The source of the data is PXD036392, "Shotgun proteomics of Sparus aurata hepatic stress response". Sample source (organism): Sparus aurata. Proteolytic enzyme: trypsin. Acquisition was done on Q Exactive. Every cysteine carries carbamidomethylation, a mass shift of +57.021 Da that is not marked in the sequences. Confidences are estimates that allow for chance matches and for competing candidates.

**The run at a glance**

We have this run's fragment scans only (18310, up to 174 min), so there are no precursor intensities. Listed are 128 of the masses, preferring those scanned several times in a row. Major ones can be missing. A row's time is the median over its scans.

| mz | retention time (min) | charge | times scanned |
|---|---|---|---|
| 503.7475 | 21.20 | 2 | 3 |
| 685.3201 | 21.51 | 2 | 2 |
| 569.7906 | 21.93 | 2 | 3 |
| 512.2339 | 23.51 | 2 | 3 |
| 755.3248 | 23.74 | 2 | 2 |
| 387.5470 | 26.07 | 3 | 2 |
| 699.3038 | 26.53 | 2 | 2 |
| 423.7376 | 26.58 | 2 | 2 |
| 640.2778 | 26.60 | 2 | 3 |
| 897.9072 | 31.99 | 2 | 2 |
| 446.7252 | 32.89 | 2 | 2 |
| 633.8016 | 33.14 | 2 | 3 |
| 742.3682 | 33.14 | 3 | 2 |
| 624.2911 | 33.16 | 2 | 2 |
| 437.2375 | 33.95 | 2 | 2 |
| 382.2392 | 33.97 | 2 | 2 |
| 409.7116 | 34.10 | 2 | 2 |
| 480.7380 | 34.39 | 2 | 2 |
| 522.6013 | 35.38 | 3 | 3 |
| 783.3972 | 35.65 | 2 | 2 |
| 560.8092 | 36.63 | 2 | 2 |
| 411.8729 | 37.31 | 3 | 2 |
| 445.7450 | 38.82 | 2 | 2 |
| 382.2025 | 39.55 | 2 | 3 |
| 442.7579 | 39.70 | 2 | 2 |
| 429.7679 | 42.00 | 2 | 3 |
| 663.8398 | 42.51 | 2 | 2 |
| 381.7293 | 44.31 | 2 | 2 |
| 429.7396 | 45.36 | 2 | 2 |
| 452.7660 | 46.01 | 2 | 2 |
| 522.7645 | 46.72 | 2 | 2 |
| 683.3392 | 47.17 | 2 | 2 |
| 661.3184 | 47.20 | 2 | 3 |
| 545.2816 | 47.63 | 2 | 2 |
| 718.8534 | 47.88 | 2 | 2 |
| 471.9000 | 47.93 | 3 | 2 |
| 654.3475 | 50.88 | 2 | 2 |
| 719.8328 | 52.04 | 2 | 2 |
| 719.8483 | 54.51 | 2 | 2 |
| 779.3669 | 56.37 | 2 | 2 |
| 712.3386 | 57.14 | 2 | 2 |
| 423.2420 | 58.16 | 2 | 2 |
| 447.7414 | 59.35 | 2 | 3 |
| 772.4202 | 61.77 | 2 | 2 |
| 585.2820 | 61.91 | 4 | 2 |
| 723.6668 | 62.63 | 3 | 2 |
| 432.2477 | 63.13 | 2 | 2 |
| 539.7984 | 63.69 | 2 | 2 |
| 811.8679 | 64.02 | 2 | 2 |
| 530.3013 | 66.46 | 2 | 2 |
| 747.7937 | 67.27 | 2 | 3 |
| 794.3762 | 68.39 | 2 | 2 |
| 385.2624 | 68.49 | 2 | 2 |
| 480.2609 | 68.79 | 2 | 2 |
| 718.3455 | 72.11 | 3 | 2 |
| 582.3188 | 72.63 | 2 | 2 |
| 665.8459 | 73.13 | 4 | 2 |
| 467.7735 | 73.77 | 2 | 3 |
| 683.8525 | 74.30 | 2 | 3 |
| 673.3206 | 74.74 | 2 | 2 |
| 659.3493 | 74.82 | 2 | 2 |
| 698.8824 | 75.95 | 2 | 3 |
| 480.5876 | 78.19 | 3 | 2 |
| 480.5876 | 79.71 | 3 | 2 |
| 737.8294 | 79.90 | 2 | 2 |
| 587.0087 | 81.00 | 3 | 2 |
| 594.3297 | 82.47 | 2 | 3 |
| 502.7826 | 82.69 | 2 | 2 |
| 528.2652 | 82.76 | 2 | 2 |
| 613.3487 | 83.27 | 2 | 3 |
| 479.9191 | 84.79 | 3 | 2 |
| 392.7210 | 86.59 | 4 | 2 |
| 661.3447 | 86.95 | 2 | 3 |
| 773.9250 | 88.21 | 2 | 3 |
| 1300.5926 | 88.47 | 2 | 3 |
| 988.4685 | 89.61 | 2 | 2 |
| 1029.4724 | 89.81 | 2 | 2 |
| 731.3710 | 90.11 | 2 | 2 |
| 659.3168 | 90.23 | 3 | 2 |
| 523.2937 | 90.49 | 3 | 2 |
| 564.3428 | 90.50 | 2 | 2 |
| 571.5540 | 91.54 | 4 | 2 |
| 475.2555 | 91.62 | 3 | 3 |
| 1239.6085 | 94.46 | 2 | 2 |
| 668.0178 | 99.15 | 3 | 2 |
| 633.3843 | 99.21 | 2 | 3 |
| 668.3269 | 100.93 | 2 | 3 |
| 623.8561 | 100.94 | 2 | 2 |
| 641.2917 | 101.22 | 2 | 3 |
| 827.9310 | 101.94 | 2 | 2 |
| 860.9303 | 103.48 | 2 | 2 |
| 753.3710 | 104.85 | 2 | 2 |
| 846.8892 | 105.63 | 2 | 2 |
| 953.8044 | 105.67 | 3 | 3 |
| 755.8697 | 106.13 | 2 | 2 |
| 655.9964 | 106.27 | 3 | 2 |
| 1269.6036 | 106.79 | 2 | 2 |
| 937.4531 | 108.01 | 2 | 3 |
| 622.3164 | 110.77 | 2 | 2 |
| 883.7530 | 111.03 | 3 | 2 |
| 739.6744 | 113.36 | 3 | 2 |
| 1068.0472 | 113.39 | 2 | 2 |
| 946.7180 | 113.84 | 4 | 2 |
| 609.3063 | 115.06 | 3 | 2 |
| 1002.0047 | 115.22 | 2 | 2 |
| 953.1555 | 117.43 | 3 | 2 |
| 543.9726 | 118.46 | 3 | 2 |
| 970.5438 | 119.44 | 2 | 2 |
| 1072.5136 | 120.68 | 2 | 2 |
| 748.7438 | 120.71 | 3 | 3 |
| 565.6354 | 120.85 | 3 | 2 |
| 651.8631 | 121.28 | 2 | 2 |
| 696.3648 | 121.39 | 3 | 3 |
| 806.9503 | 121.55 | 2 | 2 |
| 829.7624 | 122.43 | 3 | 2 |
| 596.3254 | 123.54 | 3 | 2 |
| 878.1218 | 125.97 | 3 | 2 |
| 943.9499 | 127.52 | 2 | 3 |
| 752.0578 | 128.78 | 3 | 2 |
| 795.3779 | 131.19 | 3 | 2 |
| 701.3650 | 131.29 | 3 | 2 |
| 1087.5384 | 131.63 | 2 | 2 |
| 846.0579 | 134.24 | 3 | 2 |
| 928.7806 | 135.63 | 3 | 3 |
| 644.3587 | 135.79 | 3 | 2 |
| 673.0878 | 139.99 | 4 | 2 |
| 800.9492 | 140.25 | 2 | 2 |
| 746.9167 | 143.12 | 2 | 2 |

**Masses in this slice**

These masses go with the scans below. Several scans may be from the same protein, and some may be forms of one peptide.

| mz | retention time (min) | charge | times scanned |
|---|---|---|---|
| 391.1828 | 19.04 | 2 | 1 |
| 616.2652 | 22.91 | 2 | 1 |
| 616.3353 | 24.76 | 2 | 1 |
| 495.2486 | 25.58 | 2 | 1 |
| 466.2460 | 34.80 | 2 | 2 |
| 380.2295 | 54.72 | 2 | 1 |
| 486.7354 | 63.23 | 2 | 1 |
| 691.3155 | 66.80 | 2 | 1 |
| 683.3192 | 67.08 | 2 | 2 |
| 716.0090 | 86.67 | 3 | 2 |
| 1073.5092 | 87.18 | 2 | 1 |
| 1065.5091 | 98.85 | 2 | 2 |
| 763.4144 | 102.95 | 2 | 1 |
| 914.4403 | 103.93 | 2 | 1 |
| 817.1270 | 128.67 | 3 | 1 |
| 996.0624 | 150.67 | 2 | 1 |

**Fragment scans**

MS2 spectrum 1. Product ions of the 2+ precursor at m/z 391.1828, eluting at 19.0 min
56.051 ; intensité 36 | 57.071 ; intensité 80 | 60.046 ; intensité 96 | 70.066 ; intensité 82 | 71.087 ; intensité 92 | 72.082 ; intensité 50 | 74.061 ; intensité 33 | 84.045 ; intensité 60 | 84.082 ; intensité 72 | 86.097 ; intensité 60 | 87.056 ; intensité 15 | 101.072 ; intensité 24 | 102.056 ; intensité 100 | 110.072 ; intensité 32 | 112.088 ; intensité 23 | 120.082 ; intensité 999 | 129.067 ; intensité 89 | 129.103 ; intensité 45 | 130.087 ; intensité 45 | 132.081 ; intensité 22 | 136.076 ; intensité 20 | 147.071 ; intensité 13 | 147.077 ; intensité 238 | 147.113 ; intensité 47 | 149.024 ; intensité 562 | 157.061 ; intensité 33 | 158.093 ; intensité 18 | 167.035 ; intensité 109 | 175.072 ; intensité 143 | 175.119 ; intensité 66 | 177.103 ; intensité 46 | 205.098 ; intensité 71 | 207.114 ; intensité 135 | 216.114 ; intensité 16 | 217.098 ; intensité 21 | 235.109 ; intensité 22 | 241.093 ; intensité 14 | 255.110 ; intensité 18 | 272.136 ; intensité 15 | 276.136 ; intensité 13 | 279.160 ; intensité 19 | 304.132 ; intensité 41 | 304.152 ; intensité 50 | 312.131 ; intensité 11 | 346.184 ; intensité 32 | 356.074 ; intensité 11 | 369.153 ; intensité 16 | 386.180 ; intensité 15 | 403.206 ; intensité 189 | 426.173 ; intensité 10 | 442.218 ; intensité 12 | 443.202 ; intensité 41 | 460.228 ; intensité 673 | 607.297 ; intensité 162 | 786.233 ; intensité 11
Peak annotations: y1 +R at 175.12, y3 +GN at 346.18, y4 +G at 403.21, y5 +G at 460.23, y6 +F at 607.30, y6++ at 304.15, b2 +SS at 175.07, y1-NH3 at 158.09, y2-NH3 at 272.14, y4-NH3 at 386.18, y5-NH3 at 443.20, b2-H2O at 157.06, b3-H2O at 304.13, a1 at 60.05, a2 at 147.08, FG-CO internal at 177.10, FG internal at 205.10, SF-CO internal at 207.11, SF-H2O internal at 217.10, SF internal at 235.11, Imm-N at 87.06, Imm-R-NH3 at 112.09, Imm-F at 120.08
Likeliest peptide: SSFGGGNR
P(correct): 99%

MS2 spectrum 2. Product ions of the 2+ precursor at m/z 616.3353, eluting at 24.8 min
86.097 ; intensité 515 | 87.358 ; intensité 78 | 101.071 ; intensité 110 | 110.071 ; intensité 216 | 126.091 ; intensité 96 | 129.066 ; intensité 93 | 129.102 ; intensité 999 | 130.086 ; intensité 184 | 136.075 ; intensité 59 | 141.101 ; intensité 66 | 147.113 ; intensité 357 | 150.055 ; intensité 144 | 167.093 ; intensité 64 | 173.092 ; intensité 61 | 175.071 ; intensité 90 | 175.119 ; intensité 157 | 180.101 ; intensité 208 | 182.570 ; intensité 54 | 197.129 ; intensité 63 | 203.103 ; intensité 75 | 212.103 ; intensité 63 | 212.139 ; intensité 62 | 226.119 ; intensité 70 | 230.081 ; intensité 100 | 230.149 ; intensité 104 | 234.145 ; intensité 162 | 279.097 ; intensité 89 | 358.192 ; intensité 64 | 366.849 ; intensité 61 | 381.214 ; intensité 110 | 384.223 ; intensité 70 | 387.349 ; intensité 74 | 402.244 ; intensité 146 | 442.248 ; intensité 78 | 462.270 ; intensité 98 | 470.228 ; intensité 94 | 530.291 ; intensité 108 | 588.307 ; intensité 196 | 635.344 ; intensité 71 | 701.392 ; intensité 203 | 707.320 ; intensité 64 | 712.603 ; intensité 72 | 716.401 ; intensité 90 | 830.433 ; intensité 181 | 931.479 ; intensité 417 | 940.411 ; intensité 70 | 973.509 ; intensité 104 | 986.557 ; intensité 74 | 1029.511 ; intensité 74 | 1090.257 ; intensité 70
Peak annotations: y1 +R at 175.12, y3 +LN at 402.24, y5 +AD at 588.31, y6 +I at 701.39, y8 +TE at 931.48, y9++ +K at 530.29, b2 +AT at 173.09, b8 at 830.43, b4-H2O at 384.22, Imm-L/I at 86.10
Likeliest peptide: ATKTEIADLNR
P(correct): 99%

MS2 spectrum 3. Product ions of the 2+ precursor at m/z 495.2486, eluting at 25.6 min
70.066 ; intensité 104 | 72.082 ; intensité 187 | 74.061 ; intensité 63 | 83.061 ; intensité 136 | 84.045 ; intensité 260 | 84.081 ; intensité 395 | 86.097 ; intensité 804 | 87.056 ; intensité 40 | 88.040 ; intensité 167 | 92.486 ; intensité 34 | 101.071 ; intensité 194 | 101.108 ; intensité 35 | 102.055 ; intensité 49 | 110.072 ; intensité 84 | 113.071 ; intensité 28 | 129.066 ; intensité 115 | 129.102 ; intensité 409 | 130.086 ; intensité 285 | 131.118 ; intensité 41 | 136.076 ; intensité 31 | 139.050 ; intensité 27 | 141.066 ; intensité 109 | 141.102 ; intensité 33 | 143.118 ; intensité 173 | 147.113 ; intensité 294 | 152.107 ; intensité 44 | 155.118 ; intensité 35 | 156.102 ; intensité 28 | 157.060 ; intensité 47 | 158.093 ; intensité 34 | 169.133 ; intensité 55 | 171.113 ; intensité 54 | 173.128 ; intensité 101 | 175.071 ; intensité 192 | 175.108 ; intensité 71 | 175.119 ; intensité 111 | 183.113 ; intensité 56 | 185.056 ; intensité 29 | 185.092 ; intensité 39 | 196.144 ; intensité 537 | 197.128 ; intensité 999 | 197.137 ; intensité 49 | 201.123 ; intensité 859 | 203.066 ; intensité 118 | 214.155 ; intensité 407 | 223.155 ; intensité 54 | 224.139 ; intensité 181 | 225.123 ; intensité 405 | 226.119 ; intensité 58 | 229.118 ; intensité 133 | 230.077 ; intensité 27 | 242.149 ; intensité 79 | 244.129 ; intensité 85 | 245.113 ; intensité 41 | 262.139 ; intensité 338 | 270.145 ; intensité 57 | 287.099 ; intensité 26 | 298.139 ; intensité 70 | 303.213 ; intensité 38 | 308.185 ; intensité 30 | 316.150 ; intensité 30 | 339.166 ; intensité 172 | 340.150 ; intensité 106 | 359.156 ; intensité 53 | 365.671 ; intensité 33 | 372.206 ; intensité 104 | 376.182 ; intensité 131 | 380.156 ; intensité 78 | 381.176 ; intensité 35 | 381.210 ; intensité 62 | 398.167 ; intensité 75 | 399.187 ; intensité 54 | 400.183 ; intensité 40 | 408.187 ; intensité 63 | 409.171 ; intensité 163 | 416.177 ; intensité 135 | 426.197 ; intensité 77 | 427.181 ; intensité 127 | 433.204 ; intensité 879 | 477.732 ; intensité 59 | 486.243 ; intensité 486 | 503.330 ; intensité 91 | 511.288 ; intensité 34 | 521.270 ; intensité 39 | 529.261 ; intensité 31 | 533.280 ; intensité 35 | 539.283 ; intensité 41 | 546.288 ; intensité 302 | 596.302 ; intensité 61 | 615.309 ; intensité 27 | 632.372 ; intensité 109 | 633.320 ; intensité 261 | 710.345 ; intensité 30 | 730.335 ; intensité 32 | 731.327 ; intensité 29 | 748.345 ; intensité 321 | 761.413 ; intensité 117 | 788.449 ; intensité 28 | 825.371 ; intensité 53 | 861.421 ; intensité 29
Peak annotations: y1 +K at 147.11, y2 +D at 262.14, y3 +N at 376.18, y4 +G at 433.20, y5 +L at 546.29, y6 +S at 633.32, y7 +D at 748.35, b2 +QL at 242.15, y1-H2O at 129.10, y1-NH3 at 130.09, y2-H2O at 244.13, y2-NH3 at 245.11, y3-NH3 at 359.16, y4-NH3 at 416.18, y5-NH3 at 529.26, y6-H2O at 615.31, y7-H2O at 730.34, y7-H2O++ at 365.67, b2-H2O at 224.14, b2-NH3 at 225.12, b3-H2O at 339.17, b3-NH3 at 340.15, b4-H2O at 426.20, b4-NH3 at 427.18, b5-H2O at 539.28, b6-H2O at 596.30, b7-H2O at 710.35, b8-H2O at 825.37, a1 at 101.07, a2 at 214.16, p-H2O++ at 486.24, LG-CO internal at 143.12, LG internal at 171.11, SL-CO internal at 173.13, DS-CO internal at 175.07, SL-H2O internal at 183.11, DS-H2O internal at 185.06, SL internal at 201.12, DS internal at 203.07, LD internal at 229.12, ND internal at 230.08, GND internal at 287.10, LDS-H2O internal at 298.14, LDS internal at 316.15, LGND internal at 400.18, Imm-Q-NH3 at 84.05, Imm-K-NH3 at 84.08, Imm-L/I at 86.10, Imm-N at 87.06, Imm-D at 88.04, Imm-K at 101.11
Likeliest peptide: QLDSLGNDK
P(correct): 99%

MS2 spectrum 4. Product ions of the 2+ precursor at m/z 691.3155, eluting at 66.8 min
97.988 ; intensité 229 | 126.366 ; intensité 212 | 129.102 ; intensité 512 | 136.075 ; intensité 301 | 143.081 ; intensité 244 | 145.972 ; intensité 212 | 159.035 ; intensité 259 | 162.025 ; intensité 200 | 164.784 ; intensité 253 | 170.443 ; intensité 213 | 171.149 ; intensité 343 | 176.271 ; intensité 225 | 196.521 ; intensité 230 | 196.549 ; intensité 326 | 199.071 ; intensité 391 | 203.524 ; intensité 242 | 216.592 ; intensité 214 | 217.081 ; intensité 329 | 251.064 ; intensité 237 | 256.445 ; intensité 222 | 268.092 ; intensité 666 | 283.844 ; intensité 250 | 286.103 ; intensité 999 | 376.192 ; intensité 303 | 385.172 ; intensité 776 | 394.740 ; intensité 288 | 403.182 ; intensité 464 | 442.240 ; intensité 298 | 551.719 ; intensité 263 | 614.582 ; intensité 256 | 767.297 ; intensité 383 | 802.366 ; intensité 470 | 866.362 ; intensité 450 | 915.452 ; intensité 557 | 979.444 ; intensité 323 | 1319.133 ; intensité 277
Peak annotations: y3 +NSR at 376.19, y6 +EM[+15.9949]D at 767.30, y7 +V at 866.36, y8 +I at 979.44, b2 +DT at 217.08, b4 +SV at 403.18, y7-CH4SO at 802.37, y8-CH4SO at 915.45, b2-H2O at 199.07, b3-H2O at 286.10, b4-H2O at 385.17
Likeliest peptide: DTSVIVEM[+15.9949]DNSR
P(correct): 90%

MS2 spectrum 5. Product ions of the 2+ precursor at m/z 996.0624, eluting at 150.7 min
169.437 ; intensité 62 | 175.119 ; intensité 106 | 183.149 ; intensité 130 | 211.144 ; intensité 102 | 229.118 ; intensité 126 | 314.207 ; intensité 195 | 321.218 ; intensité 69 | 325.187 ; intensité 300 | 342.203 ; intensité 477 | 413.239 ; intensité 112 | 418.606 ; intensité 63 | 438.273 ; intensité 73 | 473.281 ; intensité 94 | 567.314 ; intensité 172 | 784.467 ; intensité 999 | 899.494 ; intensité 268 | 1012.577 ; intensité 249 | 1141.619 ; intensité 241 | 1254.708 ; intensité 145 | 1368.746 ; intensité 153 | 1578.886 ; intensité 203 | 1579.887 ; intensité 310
Peak annotations: y1 +R at 175.12, y4 +QAV at 473.28, y7 +PTI at 784.47, y8 +D at 899.49, y9 +I at 1012.58, y10 +E at 1141.62, y11 +L at 1254.71, y12 +N at 1368.75, y14 +PL at 1578.89, b2 +[+27.9949]-SL at 229.12, b3 +L at 342.20, b4 +A at 413.24, a3 at 314.21, PL-CO internal at 183.15, PL internal at 211.14, PLN internal at 325.19, PLNL internal at 438.27, PLNLE internal at 567.31, y14 isotope at 1579.89
Likeliest peptide: [+27.9949]-SLLAPLNLEIDPTIQAVR
P(correct): 85%

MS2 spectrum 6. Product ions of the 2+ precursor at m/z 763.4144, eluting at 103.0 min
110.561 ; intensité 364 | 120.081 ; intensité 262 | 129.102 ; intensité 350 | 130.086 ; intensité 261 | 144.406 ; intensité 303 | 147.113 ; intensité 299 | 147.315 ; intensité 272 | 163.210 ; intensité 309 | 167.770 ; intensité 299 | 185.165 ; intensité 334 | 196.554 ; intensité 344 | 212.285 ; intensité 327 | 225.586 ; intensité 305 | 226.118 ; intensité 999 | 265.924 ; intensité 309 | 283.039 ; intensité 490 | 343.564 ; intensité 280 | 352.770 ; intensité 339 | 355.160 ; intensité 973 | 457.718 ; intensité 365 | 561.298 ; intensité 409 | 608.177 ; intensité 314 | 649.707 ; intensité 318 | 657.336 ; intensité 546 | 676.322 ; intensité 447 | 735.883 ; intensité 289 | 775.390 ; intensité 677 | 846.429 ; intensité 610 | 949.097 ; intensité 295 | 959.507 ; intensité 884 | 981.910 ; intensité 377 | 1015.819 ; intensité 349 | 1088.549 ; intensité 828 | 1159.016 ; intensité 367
Peak annotations: y5 at 561.30, y6 +D at 676.32, y7 +V at 775.39, y8 +A at 846.43, y9 +L at 959.51, y10 +E at 1088.55, y12++ +PQ at 657.34, a2 at 185.17, PQE internal at 355.16
Likeliest peptide: VLPQELAVDLDASR
P(correct): 99%

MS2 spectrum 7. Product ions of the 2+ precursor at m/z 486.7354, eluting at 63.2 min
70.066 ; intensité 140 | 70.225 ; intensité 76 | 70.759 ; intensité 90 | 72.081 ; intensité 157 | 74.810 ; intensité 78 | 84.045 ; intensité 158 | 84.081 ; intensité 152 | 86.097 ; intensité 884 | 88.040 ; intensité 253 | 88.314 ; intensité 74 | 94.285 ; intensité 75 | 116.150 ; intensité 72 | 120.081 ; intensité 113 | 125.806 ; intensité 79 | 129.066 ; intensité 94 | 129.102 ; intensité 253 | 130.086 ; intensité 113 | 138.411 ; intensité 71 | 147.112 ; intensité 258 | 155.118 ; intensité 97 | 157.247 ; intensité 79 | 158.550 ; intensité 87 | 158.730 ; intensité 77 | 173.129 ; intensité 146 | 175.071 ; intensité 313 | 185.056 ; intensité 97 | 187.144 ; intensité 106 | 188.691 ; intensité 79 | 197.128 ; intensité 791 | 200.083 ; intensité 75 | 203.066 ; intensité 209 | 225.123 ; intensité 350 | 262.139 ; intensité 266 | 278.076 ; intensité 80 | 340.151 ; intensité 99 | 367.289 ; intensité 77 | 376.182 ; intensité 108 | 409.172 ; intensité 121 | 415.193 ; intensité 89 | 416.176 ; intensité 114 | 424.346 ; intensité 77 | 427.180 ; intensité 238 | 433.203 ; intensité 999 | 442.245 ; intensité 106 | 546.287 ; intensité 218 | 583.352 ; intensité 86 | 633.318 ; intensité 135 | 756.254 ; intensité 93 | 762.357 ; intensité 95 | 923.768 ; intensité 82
Relative to scan 3, this peptide measures about 17.03 Da lighter. Shared peaks include that scan's y1, y2, y3, y4, y5 and y6. Shifted by that mass: scan 3's b2 to 225.12.
Peak annotations: y1 +K at 147.11, y2 +D at 262.14, y3 +N at 376.18, y4 +G at 433.20, y5 +L at 546.29, y6 +S at 633.32, b2 +[-17.0265]-QL at 225.12, b3 +D at 340.15, b4 +S at 427.18, y1-H2O at 129.10, y1-NH3 at 130.09, y4-H2O at 415.19, y4-NH3 at 416.18, b4-H2O at 409.17, a1 at 84.05, a2 at 197.13, DS-CO internal at 175.07, DS-H2O internal at 185.06, DS internal at 203.07, Imm-K-NH3 at 84.08, Imm-L/I at 86.10, Imm-D at 88.04
Likeliest peptide: [-17.0265]-QLDSLGNDK
P(correct): 99%

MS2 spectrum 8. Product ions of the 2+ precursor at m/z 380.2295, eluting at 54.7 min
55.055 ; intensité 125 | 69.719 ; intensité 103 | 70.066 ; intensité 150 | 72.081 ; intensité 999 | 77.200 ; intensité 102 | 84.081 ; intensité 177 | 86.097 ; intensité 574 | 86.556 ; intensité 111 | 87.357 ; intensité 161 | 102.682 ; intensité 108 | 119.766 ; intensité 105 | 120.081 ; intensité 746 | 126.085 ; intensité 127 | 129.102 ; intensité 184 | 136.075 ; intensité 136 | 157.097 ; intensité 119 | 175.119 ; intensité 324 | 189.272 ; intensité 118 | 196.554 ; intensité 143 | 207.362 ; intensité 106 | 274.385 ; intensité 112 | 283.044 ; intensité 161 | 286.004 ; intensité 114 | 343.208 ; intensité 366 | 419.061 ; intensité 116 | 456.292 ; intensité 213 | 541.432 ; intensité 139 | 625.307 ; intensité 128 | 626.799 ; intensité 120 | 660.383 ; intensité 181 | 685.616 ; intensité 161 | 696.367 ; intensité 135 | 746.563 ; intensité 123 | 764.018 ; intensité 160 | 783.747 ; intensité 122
Peak annotations: y1 +R at 175.12, y3 +PA at 343.21, y4 +L at 456.29, y6 +GF at 660.38, b2 +VG at 157.10, a2 at 129.10, Imm-P at 70.07, Imm-V at 72.08, Imm-L/I at 86.10, Imm-F at 120.08
Likeliest peptide: VGFLPAR
P(correct): 98%

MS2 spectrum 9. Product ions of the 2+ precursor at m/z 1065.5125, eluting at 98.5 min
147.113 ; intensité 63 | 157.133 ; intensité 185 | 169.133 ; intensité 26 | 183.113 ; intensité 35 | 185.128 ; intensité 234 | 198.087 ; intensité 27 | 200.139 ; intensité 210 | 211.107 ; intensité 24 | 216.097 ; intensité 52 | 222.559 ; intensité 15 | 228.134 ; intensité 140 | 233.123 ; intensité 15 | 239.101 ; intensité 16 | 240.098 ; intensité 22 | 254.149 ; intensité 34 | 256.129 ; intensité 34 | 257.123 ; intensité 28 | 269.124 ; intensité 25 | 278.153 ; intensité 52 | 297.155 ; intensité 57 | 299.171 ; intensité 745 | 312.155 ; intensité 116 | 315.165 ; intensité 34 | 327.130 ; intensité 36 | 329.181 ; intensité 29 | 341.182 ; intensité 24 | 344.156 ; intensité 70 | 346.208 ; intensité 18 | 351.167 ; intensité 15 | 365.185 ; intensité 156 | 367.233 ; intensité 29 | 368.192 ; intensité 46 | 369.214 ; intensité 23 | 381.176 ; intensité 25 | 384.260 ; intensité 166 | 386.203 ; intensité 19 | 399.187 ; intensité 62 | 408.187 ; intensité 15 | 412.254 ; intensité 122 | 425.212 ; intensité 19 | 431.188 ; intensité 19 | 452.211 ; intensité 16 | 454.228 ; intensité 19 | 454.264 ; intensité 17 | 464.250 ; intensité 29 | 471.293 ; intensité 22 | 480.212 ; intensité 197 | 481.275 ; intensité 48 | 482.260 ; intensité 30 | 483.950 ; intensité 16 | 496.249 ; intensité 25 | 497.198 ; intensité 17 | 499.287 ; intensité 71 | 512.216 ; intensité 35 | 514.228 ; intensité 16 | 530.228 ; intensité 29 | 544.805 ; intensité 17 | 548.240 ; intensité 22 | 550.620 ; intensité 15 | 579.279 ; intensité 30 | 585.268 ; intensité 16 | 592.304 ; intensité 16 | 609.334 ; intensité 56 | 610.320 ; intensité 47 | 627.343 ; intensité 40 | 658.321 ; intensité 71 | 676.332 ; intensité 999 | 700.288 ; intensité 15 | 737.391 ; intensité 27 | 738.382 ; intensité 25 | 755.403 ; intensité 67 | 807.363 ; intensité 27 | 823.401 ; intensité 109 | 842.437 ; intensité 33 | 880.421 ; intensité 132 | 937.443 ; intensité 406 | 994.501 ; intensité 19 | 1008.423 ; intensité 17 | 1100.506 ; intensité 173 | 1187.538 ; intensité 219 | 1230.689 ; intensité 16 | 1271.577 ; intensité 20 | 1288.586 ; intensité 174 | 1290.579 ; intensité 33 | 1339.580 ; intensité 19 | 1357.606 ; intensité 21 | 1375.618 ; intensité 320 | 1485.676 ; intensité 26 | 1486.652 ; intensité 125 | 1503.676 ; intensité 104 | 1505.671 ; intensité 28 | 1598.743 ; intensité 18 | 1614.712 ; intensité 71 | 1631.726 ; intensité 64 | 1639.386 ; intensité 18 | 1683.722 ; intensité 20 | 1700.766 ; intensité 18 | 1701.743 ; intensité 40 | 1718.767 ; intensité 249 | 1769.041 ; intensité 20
Peak annotations: y1 +K at 147.11, y2 +M at 278.15, y3 +S at 365.19, y4 +D at 480.21, y5 +V at 579.28, y6 +P at 676.33, y7 +F at 823.40, y8 +G at 880.42, y9 +G at 937.44, y10 +Y at 1100.51, y11 +S at 1187.54, y12 +T at 1288.59, y13 +S at 1375.62, y14 +Q at 1503.68, y15 +Q at 1631.73, y16 +S at 1718.77, b2 +AI at 185.13, b3 +N at 299.17, b4 +I at 412.25, b5 +S at 499.29, b6 +Q at 627.34, b7 +Q at 755.40, b8 +S at 842.44, y6-H2O at 658.32, y11-H2O++ at 585.27, y13-H2O at 1357.61, y14-H2O at 1485.68, y14-NH3 at 1486.65, y15-NH3 at 1614.71, y15-H2O++ at 807.36, y16-H2O at 1700.77, y16-NH3 at 1701.74, b5-H2O at 481.28, b5-NH3 at 482.26, b6-H2O at 609.33, b6-NH3 at 610.32, b7-H2O at 737.39, b7-NH3 at 738.38, a2 at 157.13, a4 at 384.26, a5 at 471.29, SQ-H2O internal at 198.09, IN-CO internal at 200.14, SQ internal at 216.10, IN internal at 228.13, QQ internal at 257.12, NIS-H2O internal at 297.16, PVD internal at 312.16, NIS internal at 315.17, ISQ internal at 329.18, SQQ internal at 344.16, PVDS internal at 399.19, SQQS internal at 431.19, PVDSM internal at 530.23
Likeliest peptide: AINISQQSTSYGGFPVDSMK
P(correct): 99%

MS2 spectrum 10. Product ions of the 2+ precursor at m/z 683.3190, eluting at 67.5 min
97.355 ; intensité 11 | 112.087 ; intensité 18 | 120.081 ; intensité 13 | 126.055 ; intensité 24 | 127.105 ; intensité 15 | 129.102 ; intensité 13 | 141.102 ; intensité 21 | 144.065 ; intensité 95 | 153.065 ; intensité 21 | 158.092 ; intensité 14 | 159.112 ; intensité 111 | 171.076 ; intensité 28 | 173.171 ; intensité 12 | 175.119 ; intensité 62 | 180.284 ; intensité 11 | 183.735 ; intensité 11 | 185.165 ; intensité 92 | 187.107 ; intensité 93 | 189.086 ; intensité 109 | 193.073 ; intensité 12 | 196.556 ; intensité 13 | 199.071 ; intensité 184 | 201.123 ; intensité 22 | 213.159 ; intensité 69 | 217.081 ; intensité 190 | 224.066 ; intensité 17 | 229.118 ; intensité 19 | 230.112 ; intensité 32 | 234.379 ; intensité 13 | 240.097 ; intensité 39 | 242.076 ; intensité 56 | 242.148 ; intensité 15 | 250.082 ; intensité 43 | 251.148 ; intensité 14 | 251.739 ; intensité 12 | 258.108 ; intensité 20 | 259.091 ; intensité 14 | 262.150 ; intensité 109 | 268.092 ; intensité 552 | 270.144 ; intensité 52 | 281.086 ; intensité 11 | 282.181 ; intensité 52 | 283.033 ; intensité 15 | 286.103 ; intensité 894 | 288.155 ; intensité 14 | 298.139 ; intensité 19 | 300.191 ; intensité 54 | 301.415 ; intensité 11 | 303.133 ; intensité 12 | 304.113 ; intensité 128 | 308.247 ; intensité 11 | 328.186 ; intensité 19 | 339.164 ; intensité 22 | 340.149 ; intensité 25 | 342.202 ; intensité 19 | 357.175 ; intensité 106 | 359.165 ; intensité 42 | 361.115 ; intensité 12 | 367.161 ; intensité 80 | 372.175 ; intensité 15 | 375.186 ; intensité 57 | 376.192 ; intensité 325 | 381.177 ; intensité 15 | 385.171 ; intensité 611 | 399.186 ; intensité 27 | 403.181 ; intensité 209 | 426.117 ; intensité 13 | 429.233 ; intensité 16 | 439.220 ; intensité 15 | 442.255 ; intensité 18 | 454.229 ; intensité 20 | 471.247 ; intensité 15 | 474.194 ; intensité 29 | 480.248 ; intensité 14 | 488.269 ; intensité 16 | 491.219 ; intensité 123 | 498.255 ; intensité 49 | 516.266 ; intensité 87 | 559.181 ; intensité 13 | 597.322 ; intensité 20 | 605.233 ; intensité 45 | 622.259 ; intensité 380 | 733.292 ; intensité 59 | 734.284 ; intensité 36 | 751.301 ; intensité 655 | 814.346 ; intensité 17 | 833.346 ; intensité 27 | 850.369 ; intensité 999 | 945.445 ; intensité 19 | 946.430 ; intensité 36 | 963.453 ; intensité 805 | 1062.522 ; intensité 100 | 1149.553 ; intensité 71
Relative to scan 4, the neutral mass is about 15.99 Da lighter. The peaks in common include scan 4's b2, b4 and y3. Shifted by that mass: scan 4's y6 to 751.30, y7 to 850.37, y8 to 963.45.
Peak annotations: y1 +R at 175.12, y2 +S at 262.15, y3 +N at 376.19, y4 +D at 491.22, y5 +M at 622.26, y6 +E at 751.30, y7 +V at 850.37, y8 +I at 963.45, y9 +V at 1062.52, y10 +S at 1149.55, b2 +DT at 217.08, b3 +S at 304.11, b4 +V at 403.18, b5 +I at 516.27, y1-NH3 at 158.09, y3-NH3 at 359.17, y4-NH3 at 474.19, y5-NH3 at 605.23, y6-H2O at 733.29, y7-NH3 at 833.35, y8-H2O at 945.45, y8-NH3 at 946.43, b2-H2O at 199.07, b3-H2O at 286.10, b4-H2O at 385.17, b5-H2O at 498.26, b6-H2O at 597.32, a2 at 189.09, a4 at 375.19, a5 at 488.27, SV-CO internal at 159.11, VI-CO internal at 185.17, SV internal at 187.11, VE-CO internal at 201.12, VI internal at 213.16, VE internal at 229.12, TSV-H2O internal at 270.14, SVI-H2O internal at 282.18, TSV internal at 288.16, SVI internal at 300.19, IVE internal at 342.20, MDN internal at 361.12, Imm-R-NH3 at 112.09
Likeliest peptide: DTSVIVEMDNSR
P(correct): 99%

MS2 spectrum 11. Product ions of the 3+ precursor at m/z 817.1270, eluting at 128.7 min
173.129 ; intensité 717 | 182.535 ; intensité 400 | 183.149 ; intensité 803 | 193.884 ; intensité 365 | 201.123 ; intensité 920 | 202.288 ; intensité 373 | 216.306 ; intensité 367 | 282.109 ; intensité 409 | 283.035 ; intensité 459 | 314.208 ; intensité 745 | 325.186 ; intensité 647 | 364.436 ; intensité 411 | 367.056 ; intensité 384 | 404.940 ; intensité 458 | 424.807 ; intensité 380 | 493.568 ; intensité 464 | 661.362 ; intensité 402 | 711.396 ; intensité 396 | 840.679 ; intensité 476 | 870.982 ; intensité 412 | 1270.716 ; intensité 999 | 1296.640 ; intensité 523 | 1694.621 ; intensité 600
Peak annotations: y5 at 661.36, y11 at 1270.72, y15++ at 870.98, b2 +SL at 201.12, b3 +L at 314.21, a2 at 173.13, PLN internal at 325.19
Likeliest peptide: SLLAPLNLEIDPTIQAVRTQEK
P(correct): 60%

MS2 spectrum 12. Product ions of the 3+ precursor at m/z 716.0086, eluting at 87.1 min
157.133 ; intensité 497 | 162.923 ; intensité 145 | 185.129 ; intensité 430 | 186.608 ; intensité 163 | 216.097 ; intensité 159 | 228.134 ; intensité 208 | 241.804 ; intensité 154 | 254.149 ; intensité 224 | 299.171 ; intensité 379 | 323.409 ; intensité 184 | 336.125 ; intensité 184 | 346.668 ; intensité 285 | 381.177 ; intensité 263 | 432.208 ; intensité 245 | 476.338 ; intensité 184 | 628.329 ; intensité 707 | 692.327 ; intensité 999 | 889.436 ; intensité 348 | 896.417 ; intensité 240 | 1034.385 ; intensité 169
Relative to scan 9, the neutral mass is about 15.99 Da heavier. Recurring here: scan 9's b2 and b3. Shifted by that mass: that scan's y3 to 381.18, y6 to 692.33, y8 to 896.42.
Peak annotations: y3 +SM[+15.9949]K at 381.18, y6 +PVD at 692.33, y6++ at 346.67, y8 +GF at 896.42, b2 +AI at 185.13, b3 +N at 299.17, y4-CH4SO at 432.21, y6-CH4SO at 628.33, y9-CH4SO at 889.44, a2 at 157.13, SQ internal at 216.10, IN internal at 228.13
Likeliest peptide: AINISQQSTSYGGFPVDSM[+15.9949]K
P(correct): 90%

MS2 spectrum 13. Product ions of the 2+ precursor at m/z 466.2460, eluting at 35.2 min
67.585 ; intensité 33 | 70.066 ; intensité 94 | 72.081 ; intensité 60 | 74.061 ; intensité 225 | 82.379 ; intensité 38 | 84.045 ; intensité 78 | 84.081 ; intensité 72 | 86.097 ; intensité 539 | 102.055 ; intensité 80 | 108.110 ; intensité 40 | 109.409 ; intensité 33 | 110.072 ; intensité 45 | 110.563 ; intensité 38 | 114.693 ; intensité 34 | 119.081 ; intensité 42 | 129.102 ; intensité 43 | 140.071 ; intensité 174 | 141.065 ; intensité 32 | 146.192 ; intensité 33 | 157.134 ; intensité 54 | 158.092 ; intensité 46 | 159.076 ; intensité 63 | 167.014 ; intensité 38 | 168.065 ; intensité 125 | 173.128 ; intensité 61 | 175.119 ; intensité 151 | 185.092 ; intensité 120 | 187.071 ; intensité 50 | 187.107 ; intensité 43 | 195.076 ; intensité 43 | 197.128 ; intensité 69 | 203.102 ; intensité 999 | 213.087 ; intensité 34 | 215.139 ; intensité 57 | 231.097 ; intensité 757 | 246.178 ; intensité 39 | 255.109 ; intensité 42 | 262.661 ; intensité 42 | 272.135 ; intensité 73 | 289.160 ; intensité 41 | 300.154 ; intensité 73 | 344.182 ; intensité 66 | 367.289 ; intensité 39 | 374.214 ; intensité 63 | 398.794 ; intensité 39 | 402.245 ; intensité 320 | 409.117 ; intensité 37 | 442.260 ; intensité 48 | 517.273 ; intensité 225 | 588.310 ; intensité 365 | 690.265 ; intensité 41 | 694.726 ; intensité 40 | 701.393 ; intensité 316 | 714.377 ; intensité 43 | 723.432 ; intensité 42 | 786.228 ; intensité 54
Compared with scan 2, the neutral mass is about 300.18 Da lighter. The peaks in common include scan 2's y1, y3, y5 and y6.
Peak annotations: y1 +R at 175.12, y2 +N at 289.16, y3 +L at 402.25, y4 +D at 517.27, y5 +A at 588.31, y6 +I at 701.39, b2 +TE at 231.10, b3 +I at 344.18, y1-NH3 at 158.09, y2-NH3 at 272.14, b2-H2O at 213.09, a1 at 74.06, a2 at 203.10, AD-CO internal at 159.08, AD internal at 187.07, IAD internal at 300.15, Imm-E-H2O at 84.05, Imm-L/I at 86.10, Imm-E at 102.06
Likeliest peptide: TEIADLNR
P(correct): 99%

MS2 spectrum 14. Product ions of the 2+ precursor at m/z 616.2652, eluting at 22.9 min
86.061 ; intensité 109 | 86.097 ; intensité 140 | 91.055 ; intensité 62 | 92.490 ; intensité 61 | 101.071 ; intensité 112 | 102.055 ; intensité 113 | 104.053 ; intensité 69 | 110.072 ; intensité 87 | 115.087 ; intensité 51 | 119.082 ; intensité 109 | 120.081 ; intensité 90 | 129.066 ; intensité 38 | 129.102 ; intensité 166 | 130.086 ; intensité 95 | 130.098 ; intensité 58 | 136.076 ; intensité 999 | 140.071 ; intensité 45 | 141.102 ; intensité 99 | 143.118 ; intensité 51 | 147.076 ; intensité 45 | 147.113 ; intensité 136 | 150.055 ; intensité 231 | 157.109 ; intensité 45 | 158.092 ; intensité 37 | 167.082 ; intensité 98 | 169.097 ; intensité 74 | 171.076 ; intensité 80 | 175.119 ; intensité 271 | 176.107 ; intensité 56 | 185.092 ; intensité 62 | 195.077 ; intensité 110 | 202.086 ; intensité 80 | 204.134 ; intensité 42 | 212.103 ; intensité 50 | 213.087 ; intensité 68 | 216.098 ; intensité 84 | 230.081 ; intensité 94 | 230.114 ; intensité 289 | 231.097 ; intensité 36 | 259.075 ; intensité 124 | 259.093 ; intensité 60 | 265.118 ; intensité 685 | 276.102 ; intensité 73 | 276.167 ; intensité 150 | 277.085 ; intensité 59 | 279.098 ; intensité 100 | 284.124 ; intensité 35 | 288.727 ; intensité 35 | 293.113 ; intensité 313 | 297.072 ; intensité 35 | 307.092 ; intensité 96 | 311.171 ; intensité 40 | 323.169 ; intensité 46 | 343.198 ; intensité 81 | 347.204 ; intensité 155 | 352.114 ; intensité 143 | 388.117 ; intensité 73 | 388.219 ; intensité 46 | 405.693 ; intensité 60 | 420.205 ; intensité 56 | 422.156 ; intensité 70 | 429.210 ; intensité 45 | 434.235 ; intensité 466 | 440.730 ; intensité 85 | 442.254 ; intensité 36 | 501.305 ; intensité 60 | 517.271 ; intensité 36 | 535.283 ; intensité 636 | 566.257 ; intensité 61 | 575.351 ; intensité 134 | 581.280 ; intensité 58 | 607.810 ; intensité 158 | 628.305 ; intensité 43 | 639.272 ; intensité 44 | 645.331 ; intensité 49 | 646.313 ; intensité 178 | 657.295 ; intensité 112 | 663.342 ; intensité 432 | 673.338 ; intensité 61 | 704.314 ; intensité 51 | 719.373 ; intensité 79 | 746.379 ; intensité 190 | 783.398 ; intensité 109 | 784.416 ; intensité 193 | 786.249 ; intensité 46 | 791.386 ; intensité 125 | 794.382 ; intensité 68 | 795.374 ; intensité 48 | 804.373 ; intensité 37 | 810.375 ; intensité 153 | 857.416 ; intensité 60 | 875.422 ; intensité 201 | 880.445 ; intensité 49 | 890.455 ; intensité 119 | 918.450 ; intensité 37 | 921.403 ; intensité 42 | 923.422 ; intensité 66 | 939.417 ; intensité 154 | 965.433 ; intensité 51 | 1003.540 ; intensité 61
Peak annotations: y1 +R at 175.12, y2 +T at 276.17, y3 +A at 347.20, y4 +S at 434.24, y5 +T at 535.28, y6 +Q at 663.34, y7 +M[+15.9949] at 810.38, y7++ at 405.69, y8 +E at 939.42, b2 +YE at 293.11, b3 +E at 422.16, y1-H2O at 157.11, y1-NH3 at 158.09, y5-H2O at 517.27, y6-H2O at 645.33, y6-NH3 at 646.31, y6-H2O++ at 323.17, y7-CH4SO at 746.38, y8-CH4SO at 875.42, y8-H2O at 921.40, a2 at 265.12, QT-H2O internal at 212.10, QT internal at 230.11, EE-CO internal at 231.10, EM[+15.9949]-H2O internal at 259.08, EE internal at 259.09, M[+15.9949]Q internal at 276.10, EM[+15.9949] internal at 277.09, Imm-Q at 101.07, Imm-E at 102.06, Imm-M at 104.05, Imm-Y at 136.08
Likeliest peptide: YEEM[+15.9949]QTSATR
P(correct): 99%

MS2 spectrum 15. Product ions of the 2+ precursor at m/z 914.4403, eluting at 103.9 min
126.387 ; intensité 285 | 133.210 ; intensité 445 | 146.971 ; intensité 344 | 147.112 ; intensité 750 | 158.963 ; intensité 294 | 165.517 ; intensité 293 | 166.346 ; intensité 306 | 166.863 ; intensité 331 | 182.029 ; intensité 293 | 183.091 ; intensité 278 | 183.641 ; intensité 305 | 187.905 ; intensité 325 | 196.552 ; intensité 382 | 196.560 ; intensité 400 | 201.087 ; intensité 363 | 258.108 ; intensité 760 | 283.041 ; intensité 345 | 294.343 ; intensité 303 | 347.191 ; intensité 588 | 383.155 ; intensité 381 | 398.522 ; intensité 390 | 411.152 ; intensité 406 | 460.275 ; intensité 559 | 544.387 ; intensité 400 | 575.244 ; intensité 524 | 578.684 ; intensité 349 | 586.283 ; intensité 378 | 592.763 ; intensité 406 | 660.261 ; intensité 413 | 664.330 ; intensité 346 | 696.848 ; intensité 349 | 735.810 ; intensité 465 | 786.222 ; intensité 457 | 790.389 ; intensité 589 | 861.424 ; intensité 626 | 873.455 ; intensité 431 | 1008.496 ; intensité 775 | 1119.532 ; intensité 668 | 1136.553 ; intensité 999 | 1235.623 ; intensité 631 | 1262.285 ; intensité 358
Peak annotations: y1 +K at 147.11, y3 +AE at 347.19, y4 +I at 460.28, y7 +SQD at 790.39, y8 +A at 861.42, y9 +F at 1008.50, y10 +Q at 1136.55, y11 +V at 1235.62, y10-NH3 at 1119.53, b6-H2O at 575.24, GEA internal at 258.11
Likeliest peptide: STGEAFVQFASQDIAEK
P(correct): 99%

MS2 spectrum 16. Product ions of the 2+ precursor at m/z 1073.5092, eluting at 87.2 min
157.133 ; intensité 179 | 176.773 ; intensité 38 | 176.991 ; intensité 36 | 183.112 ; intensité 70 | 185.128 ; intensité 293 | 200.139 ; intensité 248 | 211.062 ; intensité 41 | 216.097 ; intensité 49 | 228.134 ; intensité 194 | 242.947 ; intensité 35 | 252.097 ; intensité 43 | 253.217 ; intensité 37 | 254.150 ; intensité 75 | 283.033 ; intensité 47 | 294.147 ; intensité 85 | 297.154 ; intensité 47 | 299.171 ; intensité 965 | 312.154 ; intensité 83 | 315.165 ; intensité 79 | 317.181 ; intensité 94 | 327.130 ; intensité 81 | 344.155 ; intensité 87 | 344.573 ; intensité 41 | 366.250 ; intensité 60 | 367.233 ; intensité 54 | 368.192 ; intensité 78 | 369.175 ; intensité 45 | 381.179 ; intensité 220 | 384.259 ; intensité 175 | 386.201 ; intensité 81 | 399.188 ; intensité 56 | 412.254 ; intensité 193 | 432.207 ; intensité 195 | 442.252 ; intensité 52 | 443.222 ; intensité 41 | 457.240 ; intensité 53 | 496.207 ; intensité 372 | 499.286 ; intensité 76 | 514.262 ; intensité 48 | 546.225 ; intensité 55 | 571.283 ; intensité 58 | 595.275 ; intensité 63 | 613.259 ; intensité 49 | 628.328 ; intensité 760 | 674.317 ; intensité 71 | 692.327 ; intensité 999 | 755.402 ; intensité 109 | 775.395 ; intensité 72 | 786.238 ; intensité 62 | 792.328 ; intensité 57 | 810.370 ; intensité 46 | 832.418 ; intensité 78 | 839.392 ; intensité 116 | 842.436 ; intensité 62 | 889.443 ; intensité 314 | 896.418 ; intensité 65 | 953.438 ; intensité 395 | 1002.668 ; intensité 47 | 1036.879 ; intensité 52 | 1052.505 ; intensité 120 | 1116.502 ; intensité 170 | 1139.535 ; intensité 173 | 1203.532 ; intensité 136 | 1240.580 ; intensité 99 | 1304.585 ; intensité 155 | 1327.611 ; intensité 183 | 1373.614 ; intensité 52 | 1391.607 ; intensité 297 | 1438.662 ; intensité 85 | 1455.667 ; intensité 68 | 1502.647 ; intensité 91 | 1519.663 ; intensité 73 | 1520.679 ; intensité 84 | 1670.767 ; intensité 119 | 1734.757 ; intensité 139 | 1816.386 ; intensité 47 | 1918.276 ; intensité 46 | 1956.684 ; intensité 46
Same neutral mass as scan 12, in a different charge state and at about the same time. Shared peaks include scan 12's b2, b3, y3, y6 and y8.
Peak annotations: y2 +M[+15.9949]K at 294.15, y3 +S at 381.18, y4 +D at 496.21, y5 +V at 595.28, y6 +P at 692.33, y7 +F at 839.39, y8 +G at 896.42, y9 +G at 953.44, y10 +Y at 1116.50, y11 +S at 1203.53, y12 +T at 1304.59, y13 +S at 1391.61, y14 +Q at 1519.66, y16 +SQ at 1734.76, b2 +AI at 185.13, b3 +N at 299.17, b4 +I at 412.25, b5 +S at 499.29, b7 +QQ at 755.40, b8 +S at 842.44, y3-CH4SO at 317.18, y4-CH4SO at 432.21, y6-CH4SO at 628.33, y6-H2O at 674.32, y7-CH4SO at 775.40, y8-CH4SO at 832.42, y9-CH4SO at 889.44, y10-CH4SO at 1052.51, y11-CH4SO at 1139.54, y12-CH4SO at 1240.58, y13-CH4SO at 1327.61, y13-H2O at 1373.61, y14-CH4SO at 1455.67, y14-NH3 at 1502.65, y16-CH4SO at 1670.77, a2 at 157.13, a4 at 384.26, IN-CO internal at 200.14, SQ internal at 216.10, IN internal at 228.13, NIS-H2O internal at 297.15, PVD internal at 312.15, NIS internal at 315.17, SQQ internal at 344.16, PVDS internal at 399.19, NISQ internal at 443.22, ISQQ internal at 457.24, PVDSM[+15.9949] internal at 546.23, y14 isotope at 1520.68
Likeliest peptide: AINISQQSTSYGGFPVDSM[+15.9949]K
P(correct): 99%

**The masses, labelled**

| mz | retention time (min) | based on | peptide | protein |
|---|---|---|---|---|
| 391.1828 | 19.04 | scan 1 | SSFGGGNR | Cytoskeletal type II keratin 8 (A0A1S6JYS2) |
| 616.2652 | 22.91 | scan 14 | YEEM[+15.9949]QTSATR | Cytoskeletal type II keratin 8 (A0A1S6JYS2) |
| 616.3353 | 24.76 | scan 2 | ATKTEIADLNR | Cytoskeletal type II keratin 8 (A0A1S6JYS2) |
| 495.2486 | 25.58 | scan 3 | QLDSLGNDK | Cytoskeletal type II keratin 8 (A0A1S6JYS2) |
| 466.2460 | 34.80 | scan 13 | TEIADLNR | Cytoskeletal type II keratin 8 (A0A1S6JYS2) |
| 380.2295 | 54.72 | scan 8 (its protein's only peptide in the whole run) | VGFLPAR | apeh (rests on one peptide) |
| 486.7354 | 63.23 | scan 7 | [-17.0265]-QLDSLGNDK | Cytoskeletal type II keratin 8 (A0A1S6JYS2) |
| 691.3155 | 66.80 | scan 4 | DTSVIVEM[+15.9949]DNSR | Cytoskeletal type II keratin 8 (A0A1S6JYS2) |
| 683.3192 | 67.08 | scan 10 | DTSVIVEMDNSR | Cytoskeletal type II keratin 8 (A0A1S6JYS2) |
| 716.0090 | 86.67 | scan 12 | AINISQQSTSYGGFPVDSM[+15.9949]K | Cytoskeletal type II keratin 8 (A0A1S6JYS2) |
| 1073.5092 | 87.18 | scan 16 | AINISQQSTSYGGFPVDSM[+15.9949]K | Cytoskeletal type II keratin 8 (A0A1S6JYS2) |
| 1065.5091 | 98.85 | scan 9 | AINISQQSTSYGGFPVDSMK | Cytoskeletal type II keratin 8 (A0A1S6JYS2) |
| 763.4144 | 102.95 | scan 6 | VLPQELAVDLDASR | GART |
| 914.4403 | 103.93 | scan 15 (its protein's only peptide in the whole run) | STGEAFVQFASQDIAEK | hnrnph1 (rests on one peptide) |
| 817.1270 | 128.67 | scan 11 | SLLAPLNLEIDPTIQAVRTQEK (uncertain) | Cytoskeletal type II keratin 8 (A0A1S6JYS2), if the peptide is right |
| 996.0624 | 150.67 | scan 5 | [+27.9949]-SLLAPLNLEIDPTIQAVR | Cytoskeletal type II keratin 8 (A0A1S6JYS2) |

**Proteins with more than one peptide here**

- Scans 1, 2, 3, 4, 5, 7, 9, 10, 12, 13, 14 and 16: 8 peptides of Cytoskeletal type II keratin 8 (A0A1S6JYS2). These scans cover residues 40-47, 101-118, 180-188, 271-282, 316-325, 332-342 and 438-457 of its 540 residues. Scan 11 may belong here too.